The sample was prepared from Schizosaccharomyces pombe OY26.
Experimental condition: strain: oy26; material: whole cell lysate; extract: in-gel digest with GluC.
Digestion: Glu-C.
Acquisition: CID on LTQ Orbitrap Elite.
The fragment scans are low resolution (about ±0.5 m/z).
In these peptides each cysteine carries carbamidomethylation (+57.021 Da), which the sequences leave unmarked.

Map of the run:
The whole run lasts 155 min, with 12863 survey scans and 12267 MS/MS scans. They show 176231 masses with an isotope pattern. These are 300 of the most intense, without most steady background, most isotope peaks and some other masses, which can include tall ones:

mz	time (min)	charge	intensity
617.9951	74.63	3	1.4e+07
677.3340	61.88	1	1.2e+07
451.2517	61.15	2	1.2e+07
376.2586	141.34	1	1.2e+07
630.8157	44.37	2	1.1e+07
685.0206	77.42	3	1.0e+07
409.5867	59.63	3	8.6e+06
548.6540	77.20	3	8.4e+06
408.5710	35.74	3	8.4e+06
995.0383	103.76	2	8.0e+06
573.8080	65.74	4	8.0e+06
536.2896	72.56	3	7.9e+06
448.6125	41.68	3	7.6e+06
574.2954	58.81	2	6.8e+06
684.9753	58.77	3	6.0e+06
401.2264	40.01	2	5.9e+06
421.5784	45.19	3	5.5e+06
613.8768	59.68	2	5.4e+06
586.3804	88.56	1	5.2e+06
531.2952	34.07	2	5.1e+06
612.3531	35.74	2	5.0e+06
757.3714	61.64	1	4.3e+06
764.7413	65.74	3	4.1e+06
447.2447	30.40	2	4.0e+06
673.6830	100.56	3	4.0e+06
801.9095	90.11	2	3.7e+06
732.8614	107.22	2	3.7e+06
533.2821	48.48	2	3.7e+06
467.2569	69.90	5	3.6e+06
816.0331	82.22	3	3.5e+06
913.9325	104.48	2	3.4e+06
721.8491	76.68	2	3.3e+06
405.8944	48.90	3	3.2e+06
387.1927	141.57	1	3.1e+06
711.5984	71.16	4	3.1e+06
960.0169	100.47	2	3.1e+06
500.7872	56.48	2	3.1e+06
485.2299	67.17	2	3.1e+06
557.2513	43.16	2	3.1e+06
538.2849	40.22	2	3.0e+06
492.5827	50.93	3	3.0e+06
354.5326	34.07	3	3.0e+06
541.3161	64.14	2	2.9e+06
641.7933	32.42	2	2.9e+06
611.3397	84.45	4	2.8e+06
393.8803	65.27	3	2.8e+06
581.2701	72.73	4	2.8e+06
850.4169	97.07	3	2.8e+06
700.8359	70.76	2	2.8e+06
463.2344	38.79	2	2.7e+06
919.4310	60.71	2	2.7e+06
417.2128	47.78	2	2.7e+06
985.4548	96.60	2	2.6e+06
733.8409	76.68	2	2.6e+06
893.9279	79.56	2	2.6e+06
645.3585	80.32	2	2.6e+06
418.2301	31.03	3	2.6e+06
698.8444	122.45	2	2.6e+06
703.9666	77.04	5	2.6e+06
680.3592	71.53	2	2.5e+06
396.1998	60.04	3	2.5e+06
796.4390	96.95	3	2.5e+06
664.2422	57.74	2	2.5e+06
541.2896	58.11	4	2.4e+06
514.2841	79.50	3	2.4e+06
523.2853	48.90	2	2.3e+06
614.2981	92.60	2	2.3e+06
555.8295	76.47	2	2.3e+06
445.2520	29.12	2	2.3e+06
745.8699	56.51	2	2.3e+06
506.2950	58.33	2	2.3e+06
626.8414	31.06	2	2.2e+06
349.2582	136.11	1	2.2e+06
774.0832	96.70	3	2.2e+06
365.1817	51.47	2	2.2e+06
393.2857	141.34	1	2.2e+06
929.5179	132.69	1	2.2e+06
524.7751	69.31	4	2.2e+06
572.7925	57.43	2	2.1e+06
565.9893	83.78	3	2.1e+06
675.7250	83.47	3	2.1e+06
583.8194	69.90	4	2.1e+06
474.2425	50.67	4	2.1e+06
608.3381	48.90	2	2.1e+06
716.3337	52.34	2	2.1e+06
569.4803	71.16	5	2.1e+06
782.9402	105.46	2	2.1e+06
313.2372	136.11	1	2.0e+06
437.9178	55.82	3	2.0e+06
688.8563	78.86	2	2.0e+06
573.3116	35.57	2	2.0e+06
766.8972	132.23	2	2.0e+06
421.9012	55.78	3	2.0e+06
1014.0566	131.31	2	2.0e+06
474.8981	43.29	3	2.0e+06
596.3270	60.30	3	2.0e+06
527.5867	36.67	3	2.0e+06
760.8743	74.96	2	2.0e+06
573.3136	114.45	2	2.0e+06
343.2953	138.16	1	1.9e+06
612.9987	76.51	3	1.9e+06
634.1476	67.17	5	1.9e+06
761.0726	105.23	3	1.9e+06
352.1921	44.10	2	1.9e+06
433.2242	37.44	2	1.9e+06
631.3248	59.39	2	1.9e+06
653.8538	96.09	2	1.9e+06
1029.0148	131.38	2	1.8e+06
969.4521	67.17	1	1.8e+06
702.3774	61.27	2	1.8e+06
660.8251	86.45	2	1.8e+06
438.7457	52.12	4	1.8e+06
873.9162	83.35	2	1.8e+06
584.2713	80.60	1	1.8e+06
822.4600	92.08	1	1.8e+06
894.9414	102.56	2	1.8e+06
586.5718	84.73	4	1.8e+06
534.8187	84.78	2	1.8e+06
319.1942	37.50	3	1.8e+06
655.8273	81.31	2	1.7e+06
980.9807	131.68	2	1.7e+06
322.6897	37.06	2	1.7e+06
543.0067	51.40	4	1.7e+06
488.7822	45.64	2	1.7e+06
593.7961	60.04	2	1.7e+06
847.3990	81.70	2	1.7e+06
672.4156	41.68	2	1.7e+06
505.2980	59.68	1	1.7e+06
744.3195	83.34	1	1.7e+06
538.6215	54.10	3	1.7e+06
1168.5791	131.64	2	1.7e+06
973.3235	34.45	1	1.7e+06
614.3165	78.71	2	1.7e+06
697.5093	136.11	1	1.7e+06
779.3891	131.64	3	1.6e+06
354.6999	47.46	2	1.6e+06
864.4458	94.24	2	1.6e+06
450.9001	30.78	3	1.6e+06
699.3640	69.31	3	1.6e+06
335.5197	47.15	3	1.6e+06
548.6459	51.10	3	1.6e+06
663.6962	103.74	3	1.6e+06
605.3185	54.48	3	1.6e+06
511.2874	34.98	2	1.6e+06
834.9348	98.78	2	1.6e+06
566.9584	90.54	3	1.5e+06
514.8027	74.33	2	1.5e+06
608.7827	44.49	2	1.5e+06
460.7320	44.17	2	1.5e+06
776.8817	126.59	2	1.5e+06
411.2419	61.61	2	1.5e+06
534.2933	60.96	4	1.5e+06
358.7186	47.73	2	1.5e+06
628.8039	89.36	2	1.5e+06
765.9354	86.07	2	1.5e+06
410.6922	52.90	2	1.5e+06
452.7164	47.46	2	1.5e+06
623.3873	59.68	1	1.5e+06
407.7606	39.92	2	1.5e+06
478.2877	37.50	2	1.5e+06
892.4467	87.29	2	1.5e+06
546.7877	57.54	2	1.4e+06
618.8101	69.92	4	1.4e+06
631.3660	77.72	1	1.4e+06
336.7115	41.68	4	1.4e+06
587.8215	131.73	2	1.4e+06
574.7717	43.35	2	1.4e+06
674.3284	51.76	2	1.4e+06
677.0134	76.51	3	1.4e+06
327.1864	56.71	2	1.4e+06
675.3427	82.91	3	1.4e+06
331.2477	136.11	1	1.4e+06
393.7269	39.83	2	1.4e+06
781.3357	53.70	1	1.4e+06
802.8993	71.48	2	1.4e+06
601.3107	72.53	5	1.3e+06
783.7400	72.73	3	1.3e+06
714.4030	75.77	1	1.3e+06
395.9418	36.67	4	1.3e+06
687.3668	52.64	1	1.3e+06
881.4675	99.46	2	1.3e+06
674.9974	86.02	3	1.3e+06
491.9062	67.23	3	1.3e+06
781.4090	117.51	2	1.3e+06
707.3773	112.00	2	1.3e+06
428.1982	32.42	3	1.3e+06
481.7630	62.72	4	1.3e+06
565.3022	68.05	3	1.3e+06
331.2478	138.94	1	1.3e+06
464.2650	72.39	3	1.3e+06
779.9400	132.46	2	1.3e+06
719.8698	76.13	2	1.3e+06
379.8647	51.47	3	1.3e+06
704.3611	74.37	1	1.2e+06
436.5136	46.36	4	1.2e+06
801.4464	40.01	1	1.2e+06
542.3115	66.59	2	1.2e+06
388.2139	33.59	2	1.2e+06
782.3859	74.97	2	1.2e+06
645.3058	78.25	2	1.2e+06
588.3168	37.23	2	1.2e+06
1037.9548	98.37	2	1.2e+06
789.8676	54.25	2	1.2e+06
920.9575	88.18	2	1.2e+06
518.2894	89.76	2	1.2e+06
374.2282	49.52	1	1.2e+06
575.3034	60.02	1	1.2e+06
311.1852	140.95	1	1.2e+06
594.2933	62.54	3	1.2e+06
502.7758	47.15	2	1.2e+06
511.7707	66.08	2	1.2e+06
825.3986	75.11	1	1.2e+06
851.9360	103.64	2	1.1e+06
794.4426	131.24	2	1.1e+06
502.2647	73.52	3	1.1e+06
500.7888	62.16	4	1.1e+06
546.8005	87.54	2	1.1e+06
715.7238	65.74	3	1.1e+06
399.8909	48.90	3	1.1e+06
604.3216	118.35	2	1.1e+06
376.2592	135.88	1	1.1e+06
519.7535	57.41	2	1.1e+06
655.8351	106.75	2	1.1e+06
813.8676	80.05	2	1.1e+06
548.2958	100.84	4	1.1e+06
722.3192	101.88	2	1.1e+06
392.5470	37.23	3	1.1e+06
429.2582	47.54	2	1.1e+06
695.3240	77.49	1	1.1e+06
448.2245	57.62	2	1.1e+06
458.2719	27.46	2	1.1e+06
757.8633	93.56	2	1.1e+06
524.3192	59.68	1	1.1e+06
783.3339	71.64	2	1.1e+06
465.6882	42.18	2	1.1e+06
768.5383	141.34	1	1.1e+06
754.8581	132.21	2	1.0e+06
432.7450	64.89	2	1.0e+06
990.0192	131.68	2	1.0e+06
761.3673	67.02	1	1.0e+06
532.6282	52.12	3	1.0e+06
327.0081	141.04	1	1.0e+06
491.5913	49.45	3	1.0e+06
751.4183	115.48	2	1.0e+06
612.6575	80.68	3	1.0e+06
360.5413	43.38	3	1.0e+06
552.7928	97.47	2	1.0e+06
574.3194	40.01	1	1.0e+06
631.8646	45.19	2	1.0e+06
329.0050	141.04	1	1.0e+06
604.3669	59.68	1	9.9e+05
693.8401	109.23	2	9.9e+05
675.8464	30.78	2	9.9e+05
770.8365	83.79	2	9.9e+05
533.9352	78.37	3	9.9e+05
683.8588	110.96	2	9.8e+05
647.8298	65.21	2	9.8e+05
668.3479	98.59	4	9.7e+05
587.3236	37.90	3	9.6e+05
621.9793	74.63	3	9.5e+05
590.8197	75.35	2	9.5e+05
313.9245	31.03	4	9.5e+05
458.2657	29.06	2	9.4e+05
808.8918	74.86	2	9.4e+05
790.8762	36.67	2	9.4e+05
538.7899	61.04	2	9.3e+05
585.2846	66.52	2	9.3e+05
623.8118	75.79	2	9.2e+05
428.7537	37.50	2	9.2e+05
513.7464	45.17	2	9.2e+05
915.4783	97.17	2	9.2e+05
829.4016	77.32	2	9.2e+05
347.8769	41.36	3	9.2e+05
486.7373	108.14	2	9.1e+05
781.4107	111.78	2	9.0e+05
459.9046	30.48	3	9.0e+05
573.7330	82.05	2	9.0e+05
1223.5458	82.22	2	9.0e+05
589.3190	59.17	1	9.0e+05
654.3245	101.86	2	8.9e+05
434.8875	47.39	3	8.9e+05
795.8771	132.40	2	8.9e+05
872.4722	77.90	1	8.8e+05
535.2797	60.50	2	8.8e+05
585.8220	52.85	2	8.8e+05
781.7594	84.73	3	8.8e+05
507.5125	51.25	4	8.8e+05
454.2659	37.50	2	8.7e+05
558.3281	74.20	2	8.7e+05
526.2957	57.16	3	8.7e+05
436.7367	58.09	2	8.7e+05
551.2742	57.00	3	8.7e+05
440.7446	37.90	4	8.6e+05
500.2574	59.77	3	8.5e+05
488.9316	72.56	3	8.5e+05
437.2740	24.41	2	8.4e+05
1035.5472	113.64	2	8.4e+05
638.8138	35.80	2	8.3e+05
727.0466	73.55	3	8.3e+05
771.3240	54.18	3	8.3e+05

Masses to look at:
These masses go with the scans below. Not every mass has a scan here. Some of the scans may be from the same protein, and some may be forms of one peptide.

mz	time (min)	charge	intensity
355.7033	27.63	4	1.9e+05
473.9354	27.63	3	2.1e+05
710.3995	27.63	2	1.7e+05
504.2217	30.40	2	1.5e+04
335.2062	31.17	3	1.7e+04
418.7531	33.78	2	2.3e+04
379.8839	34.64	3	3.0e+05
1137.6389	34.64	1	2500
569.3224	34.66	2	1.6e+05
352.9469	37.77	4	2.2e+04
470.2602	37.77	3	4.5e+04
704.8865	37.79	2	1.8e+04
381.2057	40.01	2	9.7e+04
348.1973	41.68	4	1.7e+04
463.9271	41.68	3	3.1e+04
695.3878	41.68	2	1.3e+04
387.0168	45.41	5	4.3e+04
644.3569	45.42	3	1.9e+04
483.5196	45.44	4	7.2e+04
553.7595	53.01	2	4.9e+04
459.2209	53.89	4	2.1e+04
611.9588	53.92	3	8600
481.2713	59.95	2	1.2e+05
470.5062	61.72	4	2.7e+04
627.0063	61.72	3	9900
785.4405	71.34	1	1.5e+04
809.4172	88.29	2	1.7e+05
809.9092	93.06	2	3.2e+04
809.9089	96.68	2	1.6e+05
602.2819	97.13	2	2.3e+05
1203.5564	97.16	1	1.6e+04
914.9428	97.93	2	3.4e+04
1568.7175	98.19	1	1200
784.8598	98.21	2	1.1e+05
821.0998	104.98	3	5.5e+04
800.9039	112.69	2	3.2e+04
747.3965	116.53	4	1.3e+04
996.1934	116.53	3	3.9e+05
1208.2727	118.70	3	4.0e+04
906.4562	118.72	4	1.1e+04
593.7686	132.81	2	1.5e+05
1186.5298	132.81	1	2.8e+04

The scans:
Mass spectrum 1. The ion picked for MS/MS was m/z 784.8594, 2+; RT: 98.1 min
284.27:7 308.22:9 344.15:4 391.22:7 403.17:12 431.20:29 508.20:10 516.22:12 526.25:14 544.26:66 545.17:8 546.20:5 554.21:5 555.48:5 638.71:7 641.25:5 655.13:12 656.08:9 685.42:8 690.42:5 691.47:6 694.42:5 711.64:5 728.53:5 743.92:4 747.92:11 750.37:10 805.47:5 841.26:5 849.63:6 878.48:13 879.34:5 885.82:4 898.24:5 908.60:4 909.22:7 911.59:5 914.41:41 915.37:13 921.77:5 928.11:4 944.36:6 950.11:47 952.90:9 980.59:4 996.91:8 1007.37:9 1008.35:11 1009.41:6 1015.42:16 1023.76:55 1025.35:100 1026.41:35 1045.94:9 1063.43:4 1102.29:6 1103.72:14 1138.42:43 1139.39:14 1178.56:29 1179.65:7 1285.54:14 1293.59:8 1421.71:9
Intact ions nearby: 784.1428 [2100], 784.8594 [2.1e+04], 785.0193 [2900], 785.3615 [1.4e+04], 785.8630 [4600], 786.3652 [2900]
Ranking:
- SPVFLPSGETYDQE [99%]
Peak labels: 391.22 y3, 403.17 a4, 431.20 b4, 516.22 a5, 526.25 b5-H2O, 544.26 b5, 545.17 b5 iso1, 554.21 y4, 641.25 b6, 655.13 y5, 841.26 y7, 914.41 b9, 915.37 b9 iso1, 1007.37 y9-H2O, 1008.35 y9-NH3, 1009.41 y9-NH3 iso1, 1015.42 b10, 1025.35 y9, 1026.41 y9 iso1, 1138.42 y10, 1139.39 y10 iso1, 1178.56 b11, 1179.65 b11 iso1, 1285.54 y11, 1293.59 b12, 1421.71 b13

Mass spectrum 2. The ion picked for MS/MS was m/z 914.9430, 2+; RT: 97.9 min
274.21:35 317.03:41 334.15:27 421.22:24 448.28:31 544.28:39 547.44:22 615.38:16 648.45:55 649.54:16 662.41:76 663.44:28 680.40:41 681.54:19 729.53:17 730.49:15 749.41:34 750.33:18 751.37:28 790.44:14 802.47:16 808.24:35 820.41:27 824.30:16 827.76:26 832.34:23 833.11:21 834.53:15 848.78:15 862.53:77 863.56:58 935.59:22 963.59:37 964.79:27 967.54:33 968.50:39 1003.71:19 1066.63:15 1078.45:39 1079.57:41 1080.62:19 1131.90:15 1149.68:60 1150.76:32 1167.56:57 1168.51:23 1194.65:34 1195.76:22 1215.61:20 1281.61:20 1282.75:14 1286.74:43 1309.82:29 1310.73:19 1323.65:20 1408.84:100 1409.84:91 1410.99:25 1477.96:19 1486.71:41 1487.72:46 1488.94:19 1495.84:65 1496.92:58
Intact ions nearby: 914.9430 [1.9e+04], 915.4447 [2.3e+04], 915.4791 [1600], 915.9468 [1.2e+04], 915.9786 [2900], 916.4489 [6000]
Ranking:
- TLKYGVSITDACVSWE [99%]
Peak labels: 334.15 y2, 421.22 y3, 662.41 b6, 663.44 b6 iso1, 680.40 y5, 681.54 y5 iso1, 749.41 b7, 750.33 b7 iso1, 751.37 y6, 808.24 y14++, 834.53 a8, 862.53 b8, 935.59 a9, 963.59 b9, 964.79 b9 iso1, 967.54 y8, 1149.68 b11, 1150.76 b11 iso1, 1167.56 y10, 1168.51 y10 iso1, 1309.82 b12, 1310.73 b12 iso1, 1323.65 y12, 1408.84 b13, 1409.84 b13 iso1, 1486.71 y13, 1487.72 y13 iso1, 1495.84 b14, 1496.92 b14 iso1

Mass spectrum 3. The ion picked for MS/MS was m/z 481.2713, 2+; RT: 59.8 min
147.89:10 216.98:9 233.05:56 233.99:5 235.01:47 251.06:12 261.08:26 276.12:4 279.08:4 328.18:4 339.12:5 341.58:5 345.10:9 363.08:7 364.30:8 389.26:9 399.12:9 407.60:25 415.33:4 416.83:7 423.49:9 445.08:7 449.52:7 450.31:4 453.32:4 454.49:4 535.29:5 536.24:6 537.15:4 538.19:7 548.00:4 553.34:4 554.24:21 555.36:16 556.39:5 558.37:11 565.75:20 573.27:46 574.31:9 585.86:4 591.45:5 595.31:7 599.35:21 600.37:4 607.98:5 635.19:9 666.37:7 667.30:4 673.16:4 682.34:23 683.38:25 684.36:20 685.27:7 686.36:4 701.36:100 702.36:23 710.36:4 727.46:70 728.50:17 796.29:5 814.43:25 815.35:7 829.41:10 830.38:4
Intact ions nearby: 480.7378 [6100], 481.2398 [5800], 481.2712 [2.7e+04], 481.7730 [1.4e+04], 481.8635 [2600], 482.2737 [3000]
Ranking:
- FLKPIQSE [99%]
Peak labels: 147.89 y1, 216.98 y2-H2O, 233.05 a2, 235.01 y2, 261.08 b2, 345.10 y3-H2O, 363.08 y3, 389.26 b3, 573.27 y5, 574.31 y5 iso1, 599.35 b5, 600.37 b5 iso1, 683.38 y6-H2O, 701.36 y6, 702.36 y6 iso1, 710.36 b6-NH3, 727.46 b6, 728.50 b6 iso1, 814.43 y7 or b7

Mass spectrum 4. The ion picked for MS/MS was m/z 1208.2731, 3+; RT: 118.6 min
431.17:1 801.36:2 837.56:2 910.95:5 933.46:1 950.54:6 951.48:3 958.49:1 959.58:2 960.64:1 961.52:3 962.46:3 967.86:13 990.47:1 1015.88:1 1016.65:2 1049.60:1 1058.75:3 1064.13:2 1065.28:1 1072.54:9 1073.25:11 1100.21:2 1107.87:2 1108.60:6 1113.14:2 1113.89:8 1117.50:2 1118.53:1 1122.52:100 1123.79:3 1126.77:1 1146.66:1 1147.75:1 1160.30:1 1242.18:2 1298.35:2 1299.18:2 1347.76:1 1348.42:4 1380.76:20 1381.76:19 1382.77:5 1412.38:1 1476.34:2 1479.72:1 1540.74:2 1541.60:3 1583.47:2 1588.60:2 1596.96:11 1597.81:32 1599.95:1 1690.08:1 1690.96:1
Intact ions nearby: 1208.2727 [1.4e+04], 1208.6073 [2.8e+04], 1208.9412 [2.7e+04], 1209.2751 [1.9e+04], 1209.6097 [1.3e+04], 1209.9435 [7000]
Ranking:
- TYDQEHLDDNRVLGYNPLVPAALVQQEIPVSE [90%]
Peak labels: 967.86 b16++, 1072.54 b18++, 1113.14 b19-H2O++, 1113.89 b19-NH3++, 1122.52 b19++, 1123.79 y10-H2O, 1298.35 b23++, 1380.76 y13, 1381.76 y13 iso1, 1540.74 b27++, 1596.96 b28++

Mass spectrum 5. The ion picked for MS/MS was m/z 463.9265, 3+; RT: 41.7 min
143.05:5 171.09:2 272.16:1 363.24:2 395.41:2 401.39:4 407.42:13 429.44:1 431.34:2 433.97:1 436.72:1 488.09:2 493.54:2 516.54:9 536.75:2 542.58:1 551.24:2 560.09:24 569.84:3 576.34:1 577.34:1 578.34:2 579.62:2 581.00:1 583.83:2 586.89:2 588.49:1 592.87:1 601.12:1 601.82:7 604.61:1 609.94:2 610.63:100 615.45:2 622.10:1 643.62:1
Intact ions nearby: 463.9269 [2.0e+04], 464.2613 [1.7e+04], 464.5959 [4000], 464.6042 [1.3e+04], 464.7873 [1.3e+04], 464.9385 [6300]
Ranking:
- GITSGLRKVDKSE [95%]
Peak labels: 143.05 a2, 171.09 b2, 407.42 b8++ or y11+++, 431.34 y7++, 488.09 y8++, 516.54 y9++, 560.09 y10++, 578.34 b11++, 610.63 y11++

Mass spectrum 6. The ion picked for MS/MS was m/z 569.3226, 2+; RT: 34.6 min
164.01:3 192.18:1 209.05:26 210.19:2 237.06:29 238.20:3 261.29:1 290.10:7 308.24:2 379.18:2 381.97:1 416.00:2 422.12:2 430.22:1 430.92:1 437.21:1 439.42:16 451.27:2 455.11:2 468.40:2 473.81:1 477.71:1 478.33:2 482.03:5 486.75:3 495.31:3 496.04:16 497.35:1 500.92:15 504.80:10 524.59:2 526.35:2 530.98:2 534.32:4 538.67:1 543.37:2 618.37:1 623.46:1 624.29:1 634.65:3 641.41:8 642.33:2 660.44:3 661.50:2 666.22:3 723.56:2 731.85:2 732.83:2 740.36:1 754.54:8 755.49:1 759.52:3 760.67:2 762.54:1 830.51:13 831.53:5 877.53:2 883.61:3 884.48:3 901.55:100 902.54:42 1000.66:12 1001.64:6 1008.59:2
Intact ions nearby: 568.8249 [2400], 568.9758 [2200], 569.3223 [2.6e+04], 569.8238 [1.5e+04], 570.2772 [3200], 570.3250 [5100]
Ranking:
- HVAAVRKDLE [99%]
Peak labels: 237.06 b2, 290.10 b3-H2O, 379.18 b4, 439.42 b8++, 478.33 b5, 496.04 b9++, 500.92 y9++, 660.44 y5, 661.50 y5 iso1, 759.52 y6, 760.67 y6 iso1, 830.51 y7, 831.53 y7 iso1, 883.61 y8-H2O, 884.48 y8-NH3, 901.55 y8, 902.54 y8 iso1, 1000.66 y9, 1001.64 y9 iso1

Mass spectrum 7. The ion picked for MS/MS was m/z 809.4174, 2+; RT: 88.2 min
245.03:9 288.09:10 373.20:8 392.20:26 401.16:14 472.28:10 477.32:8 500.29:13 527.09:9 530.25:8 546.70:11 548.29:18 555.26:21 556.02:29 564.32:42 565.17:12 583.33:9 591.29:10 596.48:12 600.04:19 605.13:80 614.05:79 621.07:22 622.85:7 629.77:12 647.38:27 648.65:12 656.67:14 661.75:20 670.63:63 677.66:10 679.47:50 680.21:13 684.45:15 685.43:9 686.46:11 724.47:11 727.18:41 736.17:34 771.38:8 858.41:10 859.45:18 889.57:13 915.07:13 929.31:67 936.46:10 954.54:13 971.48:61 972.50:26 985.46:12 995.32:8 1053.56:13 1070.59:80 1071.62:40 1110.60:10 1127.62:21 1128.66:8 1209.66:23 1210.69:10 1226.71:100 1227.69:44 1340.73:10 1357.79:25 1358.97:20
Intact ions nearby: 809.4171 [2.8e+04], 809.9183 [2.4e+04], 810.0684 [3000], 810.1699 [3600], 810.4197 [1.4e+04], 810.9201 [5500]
Ranking:
- QIRNGDSSIVGVMIE [99%]
Peak labels: 392.20 y3, 477.32 b9-H2O++, 530.25 y5-H2O, 548.29 y5, 564.32 b11++, 614.05 b12++, 647.38 y6, 679.47 b13++, 684.45 b6, 736.17 b14++, 771.38 b7, 858.41 b8, 954.54 b9-NH3, 971.48 b9, 972.50 b9 iso1, 1053.56 b10-NH3, 1070.59 b10, 1071.62 b10 iso1, 1110.60 b11-NH3, 1127.62 b11, 1128.66 b11 iso1, 1209.66 b12-NH3, 1210.69 b12-NH3 iso1, 1226.71 b12, 1227.69 b12 iso1, 1340.73 b13-NH3, 1357.79 b13, 1358.97 b13 iso1

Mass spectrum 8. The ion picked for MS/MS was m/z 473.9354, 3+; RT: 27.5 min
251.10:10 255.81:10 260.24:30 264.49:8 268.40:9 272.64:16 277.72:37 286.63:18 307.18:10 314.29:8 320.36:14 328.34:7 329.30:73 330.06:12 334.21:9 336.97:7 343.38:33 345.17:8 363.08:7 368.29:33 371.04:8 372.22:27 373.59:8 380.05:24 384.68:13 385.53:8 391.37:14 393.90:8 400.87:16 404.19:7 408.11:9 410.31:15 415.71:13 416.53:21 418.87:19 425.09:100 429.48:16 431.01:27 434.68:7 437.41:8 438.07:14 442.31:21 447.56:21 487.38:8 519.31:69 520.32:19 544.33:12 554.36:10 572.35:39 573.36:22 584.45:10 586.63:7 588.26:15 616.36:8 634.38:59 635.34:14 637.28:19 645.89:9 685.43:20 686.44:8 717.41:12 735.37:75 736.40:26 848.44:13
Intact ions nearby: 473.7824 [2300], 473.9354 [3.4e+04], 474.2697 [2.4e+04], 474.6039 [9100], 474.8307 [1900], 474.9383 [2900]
Ranking:
- TSRKVITDSRKE [99%]
Peak labels: 343.38 b6++, 345.17 b3, 368.29 y6++, 393.90 b7++, 425.09 y7++ or b11+++, 519.31 y4, 520.32 y4 iso1, 544.33 a5, 554.36 b5-H2O, 572.35 b5, 616.36 y10++ or y5-H2O, 634.38 y5, 635.34 y5 iso1, 685.43 b6, 686.44 b6 iso1, 735.37 y6, 736.40 y6 iso1, 848.44 y7

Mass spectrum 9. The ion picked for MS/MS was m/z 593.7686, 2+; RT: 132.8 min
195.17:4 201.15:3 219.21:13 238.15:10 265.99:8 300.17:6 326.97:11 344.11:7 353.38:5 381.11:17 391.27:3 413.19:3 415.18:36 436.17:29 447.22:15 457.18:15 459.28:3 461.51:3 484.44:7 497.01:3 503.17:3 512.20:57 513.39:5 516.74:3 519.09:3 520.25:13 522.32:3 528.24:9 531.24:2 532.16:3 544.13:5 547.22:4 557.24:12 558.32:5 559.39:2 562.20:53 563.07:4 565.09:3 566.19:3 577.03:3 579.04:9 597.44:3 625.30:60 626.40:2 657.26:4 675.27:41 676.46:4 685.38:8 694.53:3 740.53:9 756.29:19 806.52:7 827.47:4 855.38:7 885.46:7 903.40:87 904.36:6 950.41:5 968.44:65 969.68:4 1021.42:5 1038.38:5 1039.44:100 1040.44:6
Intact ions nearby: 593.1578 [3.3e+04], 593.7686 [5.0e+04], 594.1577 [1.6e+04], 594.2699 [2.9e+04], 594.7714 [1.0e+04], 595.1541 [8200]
Ranking:
- [Gln->pyro-Glu]-QTAPMLDDLAE [99%]
Peak labels: 195.17 b2-H2O, 201.15 y2-H2O, 219.21 y2, 381.11 b4, 447.22 y4, 512.20 b5, 513.39 b5 iso1, 544.13 y5-H2O, 562.20 y5, 563.07 y5 iso1, 625.30 b6, 626.40 b6 iso1, 657.26 y6-H2O, 675.27 y6, 676.46 y6 iso1, 855.38 b8, 885.46 y8-H2O, 903.40 y8, 904.36 y8 iso1, 950.41 b9-H2O, 968.44 b9, 1021.42 b10-H2O, 1039.44 b10, 1040.44 b10 iso1

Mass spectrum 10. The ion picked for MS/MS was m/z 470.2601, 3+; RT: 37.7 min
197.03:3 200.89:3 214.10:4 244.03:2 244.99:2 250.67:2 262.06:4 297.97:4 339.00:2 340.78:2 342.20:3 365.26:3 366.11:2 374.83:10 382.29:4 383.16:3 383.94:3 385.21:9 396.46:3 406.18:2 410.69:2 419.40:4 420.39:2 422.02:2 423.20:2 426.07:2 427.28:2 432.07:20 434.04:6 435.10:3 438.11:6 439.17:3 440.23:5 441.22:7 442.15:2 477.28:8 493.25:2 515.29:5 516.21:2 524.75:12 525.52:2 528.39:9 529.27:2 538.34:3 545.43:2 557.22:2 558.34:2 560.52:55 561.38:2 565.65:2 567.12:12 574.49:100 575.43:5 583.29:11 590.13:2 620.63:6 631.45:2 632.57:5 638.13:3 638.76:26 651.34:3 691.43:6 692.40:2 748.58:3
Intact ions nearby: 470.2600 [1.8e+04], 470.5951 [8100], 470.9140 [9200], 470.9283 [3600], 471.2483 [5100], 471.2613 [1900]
Ranking:
- GRQDAPIRPGVKD [99%]
Peak labels: 214.10 b2, 262.06 y2, 342.20 b3, 515.29 y5, 524.75 b10++, 528.39 b5, 529.27 b5 iso1, 574.49 b11++, 638.76 b12++

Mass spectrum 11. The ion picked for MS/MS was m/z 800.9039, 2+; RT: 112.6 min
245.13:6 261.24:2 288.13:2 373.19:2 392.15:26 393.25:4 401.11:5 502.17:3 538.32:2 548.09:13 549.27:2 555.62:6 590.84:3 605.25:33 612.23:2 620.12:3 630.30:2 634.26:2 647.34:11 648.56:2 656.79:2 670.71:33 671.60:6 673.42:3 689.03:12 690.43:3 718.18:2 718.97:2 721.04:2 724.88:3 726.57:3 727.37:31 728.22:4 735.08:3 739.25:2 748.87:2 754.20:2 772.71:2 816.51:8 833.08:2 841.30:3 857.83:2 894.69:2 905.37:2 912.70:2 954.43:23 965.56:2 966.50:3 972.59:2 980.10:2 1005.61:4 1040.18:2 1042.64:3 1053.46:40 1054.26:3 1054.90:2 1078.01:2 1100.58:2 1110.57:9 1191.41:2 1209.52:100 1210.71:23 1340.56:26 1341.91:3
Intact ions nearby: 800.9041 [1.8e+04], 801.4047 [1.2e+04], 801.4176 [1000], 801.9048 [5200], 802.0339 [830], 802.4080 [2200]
Compared with scan 7, the neutral mass is about 17.03 Da lighter. The peaks in common include scan 7's y3, y5 and y6. Shifted by that mass: that scan's b7 to 754.20, b8 to 841.30, b9 to 954.43, b10 to 1053.46, b11 to 1110.57.
Ranking:
- [Gln->pyro-Glu]-QIRNGDSSIVGVMIE [99%]
Peak labels: 261.24 y2, 392.15 y3, 393.25 y3 iso1, 548.09 y5, 549.27 y5 iso1, 605.25 b12++, 630.30 y6-NH3, 647.34 y6, 670.71 b13++, 689.03 y13++, 727.37 b14++, 754.20 b7, 841.30 b8, 954.43 b9, 1053.46 b10, 1054.26 b10 iso1, 1110.57 b11, 1209.52 b12, 1210.71 b12 iso1, 1340.56 b13

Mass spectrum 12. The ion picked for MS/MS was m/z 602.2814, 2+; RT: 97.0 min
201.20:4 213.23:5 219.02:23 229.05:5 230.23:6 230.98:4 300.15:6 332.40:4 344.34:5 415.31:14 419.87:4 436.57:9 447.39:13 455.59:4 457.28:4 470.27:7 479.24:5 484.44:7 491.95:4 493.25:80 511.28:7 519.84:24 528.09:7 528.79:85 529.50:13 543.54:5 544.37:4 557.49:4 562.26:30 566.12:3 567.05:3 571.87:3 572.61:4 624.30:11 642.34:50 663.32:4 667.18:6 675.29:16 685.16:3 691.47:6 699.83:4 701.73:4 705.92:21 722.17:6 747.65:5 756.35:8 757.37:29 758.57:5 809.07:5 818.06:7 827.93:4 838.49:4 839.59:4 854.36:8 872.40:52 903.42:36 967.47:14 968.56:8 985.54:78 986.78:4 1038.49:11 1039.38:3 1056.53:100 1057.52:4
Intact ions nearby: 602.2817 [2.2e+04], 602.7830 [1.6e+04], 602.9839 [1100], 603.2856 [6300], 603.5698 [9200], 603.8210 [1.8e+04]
Against scan 9, the neutral mass is about 17.03 Da heavier. The peaks in common include scan 9's y2, y4, y5, y6 and y8. Moved by the same mass: scan 9's b6 to 642.34, b8 to 872.40, b9 to 985.54, b10 to 1056.53.
Ranking:
- QTAPMLDDLAE [99%]
Peak labels: 201.20 y2-H2O, 213.23 b2-NH3, 219.02 y2, 230.23 b2, 447.39 y4, 511.28 b5-H2O, 562.26 y5, 624.30 b6-H2O, 642.34 b6, 675.29 y6, 757.37 b7, 758.57 b7 iso1, 854.36 b8-H2O, 872.40 b8, 903.42 y8, 967.47 b9-H2O, 968.56 b9-H2O iso1, 985.54 b9, 1038.49 b10-H2O, 1039.38 b10-H2O iso1, 1056.53 b10

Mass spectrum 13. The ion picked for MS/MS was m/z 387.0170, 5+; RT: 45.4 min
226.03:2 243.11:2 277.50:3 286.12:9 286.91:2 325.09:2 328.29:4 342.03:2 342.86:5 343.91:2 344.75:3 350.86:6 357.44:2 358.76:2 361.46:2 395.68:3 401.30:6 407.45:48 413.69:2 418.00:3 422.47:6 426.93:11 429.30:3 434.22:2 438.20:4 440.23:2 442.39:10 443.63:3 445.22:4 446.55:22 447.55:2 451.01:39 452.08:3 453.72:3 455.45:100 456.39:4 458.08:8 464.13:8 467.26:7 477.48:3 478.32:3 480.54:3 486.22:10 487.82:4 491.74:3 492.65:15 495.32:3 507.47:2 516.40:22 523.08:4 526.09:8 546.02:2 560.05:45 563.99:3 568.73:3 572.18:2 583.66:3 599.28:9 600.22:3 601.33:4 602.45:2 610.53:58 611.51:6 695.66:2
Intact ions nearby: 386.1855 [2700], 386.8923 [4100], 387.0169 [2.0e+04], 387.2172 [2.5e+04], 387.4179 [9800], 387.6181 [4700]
Against scan 5, the neutral mass is about 541.29 Da heavier. Recurring here: that scan's y9++, y10++ and y11++.
Ranking:
- INKGEGITSGLRKVDKSE [99%]
Peak labels: 407.45 b8++ or y11+++, 451.01 b9++, 516.40 y9++, 560.05 y10++, 599.28 b6, 600.22 b6 iso1, 610.53 y11++

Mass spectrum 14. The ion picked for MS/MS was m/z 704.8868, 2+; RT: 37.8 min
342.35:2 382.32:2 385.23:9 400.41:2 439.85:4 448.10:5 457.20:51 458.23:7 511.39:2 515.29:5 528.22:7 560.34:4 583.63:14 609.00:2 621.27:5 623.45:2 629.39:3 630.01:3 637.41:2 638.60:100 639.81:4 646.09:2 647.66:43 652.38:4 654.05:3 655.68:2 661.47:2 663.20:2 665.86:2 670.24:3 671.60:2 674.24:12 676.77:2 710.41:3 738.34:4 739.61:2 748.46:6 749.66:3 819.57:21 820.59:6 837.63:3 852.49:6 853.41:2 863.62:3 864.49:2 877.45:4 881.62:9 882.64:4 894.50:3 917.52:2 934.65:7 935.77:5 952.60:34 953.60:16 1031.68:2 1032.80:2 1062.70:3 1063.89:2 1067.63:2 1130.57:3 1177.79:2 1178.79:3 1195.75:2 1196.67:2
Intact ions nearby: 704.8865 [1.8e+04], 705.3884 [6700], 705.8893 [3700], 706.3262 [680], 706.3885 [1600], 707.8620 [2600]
Same neutral mass as scan 10, at another charge and at about the same time. Shared peaks include scan 10's b5, b12++ and y5.
Ranking:
- GRQDAPIRPGVKD [99%]
Peak labels: 457.20 b4, 458.23 b4 iso1, 515.29 y5, 528.22 b5, 638.60 b12++, 710.41 a7, 738.34 b7, 877.45 b8-NH3, 881.62 y8, 882.64 y8 iso1, 894.50 b8, 952.60 y9, 953.60 y9 iso1, 1067.63 y10, 1130.57 b11-NH3, 1195.75 y11, 1196.67 y11 iso1

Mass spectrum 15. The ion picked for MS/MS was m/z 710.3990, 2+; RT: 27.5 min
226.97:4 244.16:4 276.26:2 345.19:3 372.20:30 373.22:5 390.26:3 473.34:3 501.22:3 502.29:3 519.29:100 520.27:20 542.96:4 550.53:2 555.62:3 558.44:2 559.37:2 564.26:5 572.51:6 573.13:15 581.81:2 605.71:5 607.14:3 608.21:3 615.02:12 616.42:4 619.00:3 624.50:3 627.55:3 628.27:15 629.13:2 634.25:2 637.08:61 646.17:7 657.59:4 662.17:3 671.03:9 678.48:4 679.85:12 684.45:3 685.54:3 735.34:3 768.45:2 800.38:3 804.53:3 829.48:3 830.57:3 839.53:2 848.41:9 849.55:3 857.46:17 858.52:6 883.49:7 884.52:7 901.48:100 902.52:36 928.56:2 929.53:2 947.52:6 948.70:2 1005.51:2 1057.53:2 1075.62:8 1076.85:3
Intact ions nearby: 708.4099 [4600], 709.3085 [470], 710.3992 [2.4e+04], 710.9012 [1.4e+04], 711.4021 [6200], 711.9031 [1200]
The same neutral mass as scan 8, in a different charge state and at about the same time. The peaks in common include that scan's b3, y4, y5, y6 and y7.
Ranking:
- TSRKVITDSRKE [99%]
Peak labels: 276.26 y2, 345.19 b3, 473.34 b4, 502.29 y4-NH3, 519.29 y4, 520.27 y4 iso1, 573.13 b10++, 634.25 y5, 637.08 b11++, 735.34 y6, 768.45 b7-H2O, 848.41 y7, 849.55 y7 iso1, 883.49 b8-H2O, 901.48 b8, 902.52 b8 iso1, 929.53 y8-H2O, 947.52 y8, 948.70 y8 iso1, 1057.53 y9-H2O, 1075.62 y9

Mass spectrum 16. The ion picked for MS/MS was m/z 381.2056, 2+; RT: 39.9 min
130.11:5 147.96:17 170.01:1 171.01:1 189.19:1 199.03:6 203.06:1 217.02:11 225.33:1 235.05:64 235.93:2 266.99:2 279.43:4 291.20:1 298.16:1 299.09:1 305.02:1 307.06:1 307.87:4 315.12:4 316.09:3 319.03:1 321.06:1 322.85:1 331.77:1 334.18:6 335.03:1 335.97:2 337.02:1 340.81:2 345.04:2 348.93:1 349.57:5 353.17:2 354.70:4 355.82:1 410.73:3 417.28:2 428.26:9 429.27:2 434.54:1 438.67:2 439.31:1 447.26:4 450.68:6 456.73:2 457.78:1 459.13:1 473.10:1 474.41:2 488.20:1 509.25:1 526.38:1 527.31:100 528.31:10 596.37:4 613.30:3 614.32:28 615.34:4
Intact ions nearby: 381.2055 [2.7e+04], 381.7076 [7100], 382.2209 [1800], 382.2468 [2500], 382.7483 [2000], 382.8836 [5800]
Ranking:
- VQSLVSE [40%]
- KGELVSE [30%]
- AVEKVSE [10%]
More than one sequence is compatible with the scan.
Peak labels for the first candidate: 130.11 y1-H2O, 147.96 y1, 217.02 y2-H2O, 235.05 y2, 315.12 b3, 334.18 y3, 428.26 b4, 447.26 y4, 527.31 b5, 528.31 b5 iso1, 596.37 b6-H2O, 614.32 b6, 615.34 b6 iso1

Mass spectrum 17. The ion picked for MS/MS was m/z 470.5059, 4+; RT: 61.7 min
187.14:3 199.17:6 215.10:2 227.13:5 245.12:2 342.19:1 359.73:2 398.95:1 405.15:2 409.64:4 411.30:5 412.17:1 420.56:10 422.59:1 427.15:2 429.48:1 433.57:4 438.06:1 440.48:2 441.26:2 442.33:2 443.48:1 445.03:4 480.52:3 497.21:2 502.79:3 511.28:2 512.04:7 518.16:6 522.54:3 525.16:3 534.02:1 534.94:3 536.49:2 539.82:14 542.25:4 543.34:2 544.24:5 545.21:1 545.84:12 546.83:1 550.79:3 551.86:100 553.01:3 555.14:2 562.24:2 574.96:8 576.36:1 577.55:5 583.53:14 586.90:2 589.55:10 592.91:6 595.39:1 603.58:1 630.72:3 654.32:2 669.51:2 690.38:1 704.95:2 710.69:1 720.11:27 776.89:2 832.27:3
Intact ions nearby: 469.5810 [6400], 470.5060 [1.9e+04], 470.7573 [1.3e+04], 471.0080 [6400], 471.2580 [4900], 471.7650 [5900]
Ranking:
- LLTITNIRDEHRTAPE [95%]
Peak labels: 199.17 a2, 420.56 y7++, 539.82 b14-H2O+++, 542.25 b5, 545.84 b14+++ or y14-H2O+++, 551.86 y14+++, 583.53 y15-H2O+++, 589.55 y15+++, 669.51 y11++, 720.11 y12++

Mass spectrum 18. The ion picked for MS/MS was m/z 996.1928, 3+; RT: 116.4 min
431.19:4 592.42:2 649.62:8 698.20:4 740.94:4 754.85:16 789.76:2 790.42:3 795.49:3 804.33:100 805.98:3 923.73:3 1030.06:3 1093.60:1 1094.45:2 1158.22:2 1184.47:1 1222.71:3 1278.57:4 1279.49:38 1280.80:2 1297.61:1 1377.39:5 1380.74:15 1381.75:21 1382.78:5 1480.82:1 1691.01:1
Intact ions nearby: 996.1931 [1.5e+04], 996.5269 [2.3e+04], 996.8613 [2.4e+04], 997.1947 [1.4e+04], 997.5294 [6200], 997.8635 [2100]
Against scan 4, the neutral mass is about 636.24 Da lighter. Shared peaks include scan 4's y13. Moved by the same mass, divided by the ion's charge: that scan's b16++ to 649.62 (b11++ here), b18++ to 754.85 (b13++ here), b19++ to 804.33 (b14++ here), b28++ to 1278.57 (b23++ here).
Ranking:
- HLDDNRVLGYNPLVPAALVQQEIPVSE [90%]
Peak labels: 431.19 y4, 649.62 b11++, 698.20 b12++, 754.85 b13++, 804.33 b14++, 923.73 b17++, 1030.06 b19++, 1278.57 b23++, 1279.49 b11-H2O, 1297.61 b11, 1380.74 y13

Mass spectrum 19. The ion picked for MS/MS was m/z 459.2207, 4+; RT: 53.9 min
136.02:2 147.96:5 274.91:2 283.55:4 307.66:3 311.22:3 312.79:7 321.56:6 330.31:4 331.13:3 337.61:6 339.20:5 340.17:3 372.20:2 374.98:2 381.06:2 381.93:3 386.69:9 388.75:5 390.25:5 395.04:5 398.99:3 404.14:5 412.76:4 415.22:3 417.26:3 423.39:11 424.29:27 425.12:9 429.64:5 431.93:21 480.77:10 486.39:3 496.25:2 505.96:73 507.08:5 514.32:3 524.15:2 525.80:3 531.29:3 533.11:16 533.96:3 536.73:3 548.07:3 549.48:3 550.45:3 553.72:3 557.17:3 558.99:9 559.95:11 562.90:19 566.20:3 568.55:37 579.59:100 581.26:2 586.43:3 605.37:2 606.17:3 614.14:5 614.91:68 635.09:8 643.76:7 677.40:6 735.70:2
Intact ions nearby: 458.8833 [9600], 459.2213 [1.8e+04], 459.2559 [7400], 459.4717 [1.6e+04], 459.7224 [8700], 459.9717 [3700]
Ranking:
- MKDSSQFYANRVMKE [99%]
Peak labels: 136.02 Y immonium, 147.96 y1, 386.69 y9+++, 424.29 y7++, 505.96 y8++ or y4, 562.90 b14+++ or y14-NH3+++, 568.55 y14+++, 579.59 y9++

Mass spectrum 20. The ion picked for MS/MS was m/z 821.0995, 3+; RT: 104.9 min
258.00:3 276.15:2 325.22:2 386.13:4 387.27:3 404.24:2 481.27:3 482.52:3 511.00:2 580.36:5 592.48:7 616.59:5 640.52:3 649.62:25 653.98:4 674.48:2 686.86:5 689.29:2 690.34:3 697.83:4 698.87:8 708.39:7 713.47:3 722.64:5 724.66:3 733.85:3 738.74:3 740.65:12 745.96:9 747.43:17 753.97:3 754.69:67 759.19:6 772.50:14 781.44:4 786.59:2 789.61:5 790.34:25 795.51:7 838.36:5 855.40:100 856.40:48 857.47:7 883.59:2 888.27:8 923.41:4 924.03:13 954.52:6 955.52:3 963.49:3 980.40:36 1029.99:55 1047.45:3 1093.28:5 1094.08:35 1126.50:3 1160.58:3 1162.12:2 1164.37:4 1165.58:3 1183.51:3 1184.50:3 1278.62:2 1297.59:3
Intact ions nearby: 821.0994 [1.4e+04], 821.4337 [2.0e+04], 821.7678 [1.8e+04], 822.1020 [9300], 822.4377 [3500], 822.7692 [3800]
Compared with scan 18, this peptide measures about 525.28 Da lighter. The peaks in common include scan 18's b11, b11++, b12++, b13++ and b19++. Shifted by that mass: that scan's y13 to 855.40 (y8 here).
Ranking:
- HLDDNRVLGYNPLVPAALVQQE [99%]
Peak labels: 276.15 y2, 386.13 y3-H2O, 404.24 y3, 481.27 b4, 649.62 b11++, 697.83 b12++, 754.69 b13++, 772.50 b21+++, 855.40 y8, 856.40 y8 iso1, 954.52 y9, 955.52 y9 iso1, 963.49 b8, 980.40 b18++, 1029.99 b19++, 1094.08 b20++, 1183.51 b10, 1184.50 b10 iso1, 1278.62 y12, 1297.59 b11

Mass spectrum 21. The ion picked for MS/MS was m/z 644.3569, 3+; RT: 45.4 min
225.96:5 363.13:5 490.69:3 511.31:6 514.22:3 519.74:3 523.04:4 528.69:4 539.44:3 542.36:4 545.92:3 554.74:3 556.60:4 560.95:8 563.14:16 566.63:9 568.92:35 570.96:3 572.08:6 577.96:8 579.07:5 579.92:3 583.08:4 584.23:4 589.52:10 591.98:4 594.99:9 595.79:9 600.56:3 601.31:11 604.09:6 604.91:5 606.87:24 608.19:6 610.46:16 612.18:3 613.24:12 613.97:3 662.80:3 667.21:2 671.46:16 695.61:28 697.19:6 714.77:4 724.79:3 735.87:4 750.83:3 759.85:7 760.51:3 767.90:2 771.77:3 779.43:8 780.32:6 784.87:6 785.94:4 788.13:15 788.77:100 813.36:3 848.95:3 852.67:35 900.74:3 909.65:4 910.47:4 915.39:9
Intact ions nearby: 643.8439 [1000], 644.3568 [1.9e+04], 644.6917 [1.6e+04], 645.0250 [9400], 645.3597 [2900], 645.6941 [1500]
Ranking:
- INKGEGITSGLRKVDKSE [99%]
Peak labels: 363.13 y3, 542.36 b5, 566.63 b16+++, 568.92 y16+++, 606.87 y17+++, 610.46 y11++, 695.61 y13++, 788.77 y15++, 813.36 b8, 852.67 y16++, 909.65 y17++

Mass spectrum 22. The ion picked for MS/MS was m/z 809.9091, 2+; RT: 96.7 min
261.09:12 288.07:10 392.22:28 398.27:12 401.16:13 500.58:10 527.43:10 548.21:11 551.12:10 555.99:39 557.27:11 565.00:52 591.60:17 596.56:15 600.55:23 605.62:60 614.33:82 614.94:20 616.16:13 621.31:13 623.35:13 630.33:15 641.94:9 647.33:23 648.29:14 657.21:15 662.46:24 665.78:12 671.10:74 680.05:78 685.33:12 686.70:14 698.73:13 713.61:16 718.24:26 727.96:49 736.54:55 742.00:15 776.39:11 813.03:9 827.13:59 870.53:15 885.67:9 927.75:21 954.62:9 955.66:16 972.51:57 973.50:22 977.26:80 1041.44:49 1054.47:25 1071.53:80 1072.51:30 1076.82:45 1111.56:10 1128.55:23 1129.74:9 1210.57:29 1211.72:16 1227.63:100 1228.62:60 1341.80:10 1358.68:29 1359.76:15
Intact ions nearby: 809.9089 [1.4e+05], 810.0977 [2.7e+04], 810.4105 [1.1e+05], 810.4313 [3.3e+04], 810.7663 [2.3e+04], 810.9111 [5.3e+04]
Compared with scan 7, the neutral mass is about 0.98 Da heavier. The peaks in common include scan 7's b12++, b14++, y3, y5 and y6.
Ranking:
- QIRN[Deamidated]GDSSIVGVMIE [95%]
Peak labels: 261.09 y2, 392.22 y3, 398.27 b3, 548.21 y5, 565.00 b11++, 614.33 b12++, 630.33 y6-NH3, 647.33 y6, 680.05 b13++, 685.33 b6, 736.54 b14++, 972.51 b9, 973.50 b9 iso1, 1054.47 b10-NH3, 1071.53 b10, 1072.51 b10 iso1, 1111.56 b11-NH3, 1128.55 b11, 1129.74 b11 iso1, 1210.57 b12-NH3, 1211.72 b12-NH3 iso1, 1227.63 b12, 1228.62 b12 iso1, 1358.68 b13, 1359.76 b13 iso1

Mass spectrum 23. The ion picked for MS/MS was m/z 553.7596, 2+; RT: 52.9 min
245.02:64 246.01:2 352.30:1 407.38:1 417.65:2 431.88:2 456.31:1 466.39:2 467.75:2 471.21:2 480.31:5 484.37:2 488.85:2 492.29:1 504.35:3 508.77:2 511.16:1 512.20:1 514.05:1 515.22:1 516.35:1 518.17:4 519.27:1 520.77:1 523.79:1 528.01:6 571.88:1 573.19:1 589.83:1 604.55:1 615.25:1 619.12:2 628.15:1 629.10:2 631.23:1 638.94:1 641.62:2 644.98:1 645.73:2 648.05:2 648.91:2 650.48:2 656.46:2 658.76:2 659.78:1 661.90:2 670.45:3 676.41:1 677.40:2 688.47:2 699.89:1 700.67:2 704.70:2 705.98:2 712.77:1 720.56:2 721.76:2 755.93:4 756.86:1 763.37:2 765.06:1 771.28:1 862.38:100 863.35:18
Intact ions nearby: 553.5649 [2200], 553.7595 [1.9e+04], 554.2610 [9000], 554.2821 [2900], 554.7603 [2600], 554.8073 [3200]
Ranking:
- GDYAERAVPE [99%]
Peak labels: 245.02 y2, 467.75 y8++, 480.31 b9++, 518.17 b5-H2O, 519.27 b5-H2O iso1, 763.37 b7, 862.38 b8, 863.35 b8 iso1

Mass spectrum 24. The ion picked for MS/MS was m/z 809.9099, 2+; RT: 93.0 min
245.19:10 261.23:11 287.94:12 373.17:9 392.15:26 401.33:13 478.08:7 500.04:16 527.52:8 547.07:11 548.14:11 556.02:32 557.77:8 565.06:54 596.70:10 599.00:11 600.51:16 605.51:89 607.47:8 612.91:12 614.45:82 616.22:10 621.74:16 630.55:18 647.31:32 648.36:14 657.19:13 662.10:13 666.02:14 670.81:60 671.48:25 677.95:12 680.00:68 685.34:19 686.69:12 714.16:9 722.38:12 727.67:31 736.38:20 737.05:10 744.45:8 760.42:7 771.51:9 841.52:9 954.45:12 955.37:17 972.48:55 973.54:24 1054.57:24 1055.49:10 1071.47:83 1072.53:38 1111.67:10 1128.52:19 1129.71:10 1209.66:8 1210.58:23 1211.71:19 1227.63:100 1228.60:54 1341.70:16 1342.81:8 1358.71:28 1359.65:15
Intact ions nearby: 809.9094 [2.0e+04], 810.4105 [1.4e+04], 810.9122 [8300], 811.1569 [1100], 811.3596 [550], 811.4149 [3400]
The same precursor as scan 22, but 4 min earlier. Recurring here: scan 22's b12++, b13, b13++, b14++, y2, y3, y5 and y6.
Ranking:
- QIRN[Deamidated]GDSSIVGVMIE [98%]
Peak labels: 261.23 y2, 392.15 y3, 548.14 y5, 565.06 b11++, 614.45 b12++, 647.31 y6, 648.36 y6 iso1, 680.00 b13++, 685.34 b6, 736.38 b14++, 744.45 a7, 760.42 y7, 954.45 b9-H2O, 955.37 b9-NH3, 972.48 b9, 973.54 b9 iso1, 1054.57 b10-NH3, 1055.49 b10-NH3 iso1, 1071.47 b10, 1072.53 b10 iso1, 1128.52 b11, 1129.71 b11 iso1, 1209.66 b12-H2O, 1210.58 b12-NH3, 1211.71 b12-NH3 iso1, 1227.63 b12, 1228.60 b12 iso1, 1341.70 b13-NH3, 1342.81 b13-NH3 iso1, 1358.71 b13

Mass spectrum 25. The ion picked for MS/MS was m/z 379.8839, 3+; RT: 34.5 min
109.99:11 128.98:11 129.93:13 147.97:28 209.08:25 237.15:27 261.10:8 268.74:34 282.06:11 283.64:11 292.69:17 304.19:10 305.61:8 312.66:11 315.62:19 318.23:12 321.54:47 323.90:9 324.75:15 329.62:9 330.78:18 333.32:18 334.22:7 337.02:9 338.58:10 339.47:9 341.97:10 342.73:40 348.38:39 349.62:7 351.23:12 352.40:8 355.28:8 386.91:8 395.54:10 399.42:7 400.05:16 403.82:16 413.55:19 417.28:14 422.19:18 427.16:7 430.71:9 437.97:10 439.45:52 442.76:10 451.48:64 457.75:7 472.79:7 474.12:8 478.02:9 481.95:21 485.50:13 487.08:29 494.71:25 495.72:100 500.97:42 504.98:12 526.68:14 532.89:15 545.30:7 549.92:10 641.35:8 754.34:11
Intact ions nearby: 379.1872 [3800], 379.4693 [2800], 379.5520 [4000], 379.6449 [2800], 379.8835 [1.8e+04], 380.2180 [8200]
Same neutral mass as scan 6, at another charge and at about the same time. The peaks in common include that scan's b2, b8++, b9++ and y9++.
Ranking:
- HVAAVRKDLE [98%]
Peak labels: 147.97 y1, 209.08 a2, 237.15 b2, 261.10 y2, 330.78 y5++, 439.45 b8++, 451.48 y8++, 495.72 b9++, 500.97 y9++

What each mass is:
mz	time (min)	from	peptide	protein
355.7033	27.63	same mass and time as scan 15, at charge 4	TSRKVITDSRKE	aro4
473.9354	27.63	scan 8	TSRKVITDSRKE	aro4
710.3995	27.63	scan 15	TSRKVITDSRKE	aro4
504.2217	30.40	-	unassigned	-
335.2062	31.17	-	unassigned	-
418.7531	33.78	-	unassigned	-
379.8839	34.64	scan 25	HVAAVRKDLE	aro4
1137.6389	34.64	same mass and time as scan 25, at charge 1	HVAAVRKDLE	aro4
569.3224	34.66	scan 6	HVAAVRKDLE	aro4
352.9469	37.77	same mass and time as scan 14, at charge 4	GRQDAPIRPGVKD	aro4
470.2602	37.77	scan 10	GRQDAPIRPGVKD	aro4
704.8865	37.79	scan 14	GRQDAPIRPGVKD	aro4
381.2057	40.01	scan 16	VQSLVSE (only a guess)	-
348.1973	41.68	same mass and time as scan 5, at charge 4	GITSGLRKVDKSE	cap1
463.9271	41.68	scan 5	GITSGLRKVDKSE	cap1
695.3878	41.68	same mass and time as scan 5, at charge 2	GITSGLRKVDKSE	cap1
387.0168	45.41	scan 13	INKGEGITSGLRKVDKSE	cap1
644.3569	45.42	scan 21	INKGEGITSGLRKVDKSE	cap1
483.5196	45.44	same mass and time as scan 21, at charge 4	INKGEGITSGLRKVDKSE	cap1
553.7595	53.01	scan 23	GDYAERAVPE	cap1
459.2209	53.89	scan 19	MKDSSQFYANRVMKE	cap1
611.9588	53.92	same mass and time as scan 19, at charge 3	MKDSSQFYANRVMKE	cap1
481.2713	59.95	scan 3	FLKPIQSE	cap1
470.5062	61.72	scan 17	LLTITNIRDEHRTAPE	cap1
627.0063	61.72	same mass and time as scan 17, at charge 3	LLTITNIRDEHRTAPE	cap1
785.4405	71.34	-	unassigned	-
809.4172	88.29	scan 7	QIRNGDSSIVGVMIE	aro4
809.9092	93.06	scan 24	QIRN[Deamidated]GDSSIVGVMIE	aro4
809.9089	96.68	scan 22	QIRN[Deamidated]GDSSIVGVMIE	aro4
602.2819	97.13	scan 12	QTAPMLDDLAE	aro4
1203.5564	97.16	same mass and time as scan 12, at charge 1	QTAPMLDDLAE	aro4
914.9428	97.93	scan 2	TLKYGVSITDACVSWE	aro4
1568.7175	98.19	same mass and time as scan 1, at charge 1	SPVFLPSGETYDQE	aro4
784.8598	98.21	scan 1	SPVFLPSGETYDQE	aro4
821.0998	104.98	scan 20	HLDDNRVLGYNPLVPAALVQQE	aro4
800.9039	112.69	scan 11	[Gln->pyro-Glu]-QIRNGDSSIVGVMIE	aro4
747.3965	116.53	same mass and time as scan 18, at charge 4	HLDDNRVLGYNPLVPAALVQQEIPVSE	aro4
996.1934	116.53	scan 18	HLDDNRVLGYNPLVPAALVQQEIPVSE	aro4
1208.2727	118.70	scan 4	TYDQEHLDDNRVLGYNPLVPAALVQQEIPVSE	aro4
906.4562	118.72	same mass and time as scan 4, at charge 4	TYDQEHLDDNRVLGYNPLVPAALVQQEIPVSE	aro4
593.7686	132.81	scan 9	[Gln->pyro-Glu]-QTAPMLDDLAE	aro4
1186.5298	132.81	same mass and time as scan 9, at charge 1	[Gln->pyro-Glu]-QTAPMLDDLAE	aro4

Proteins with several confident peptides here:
- Scans 1, 2, 4, 6, 7, 8, 9, 10, 11, 12, 14, 15, 18, 20, 22, 24 and 25: 10 peptides of Phospho-2-dehydro-3-deoxyheptonate aldolase, tyrosine-inhibited (aro4, Q9UT09). These scans cover residues 2-54, 258-267, 301-315 and 321-360 of its 372 residues.
- Scans 3, 5, 13, 17, 19, 21 and 23: 6 peptides of Adenylyl cyclase-associated protein (cap1, P36621). These scans cover residues 168-191, 221-235, 341-358 and 522-531 of its 551 residues.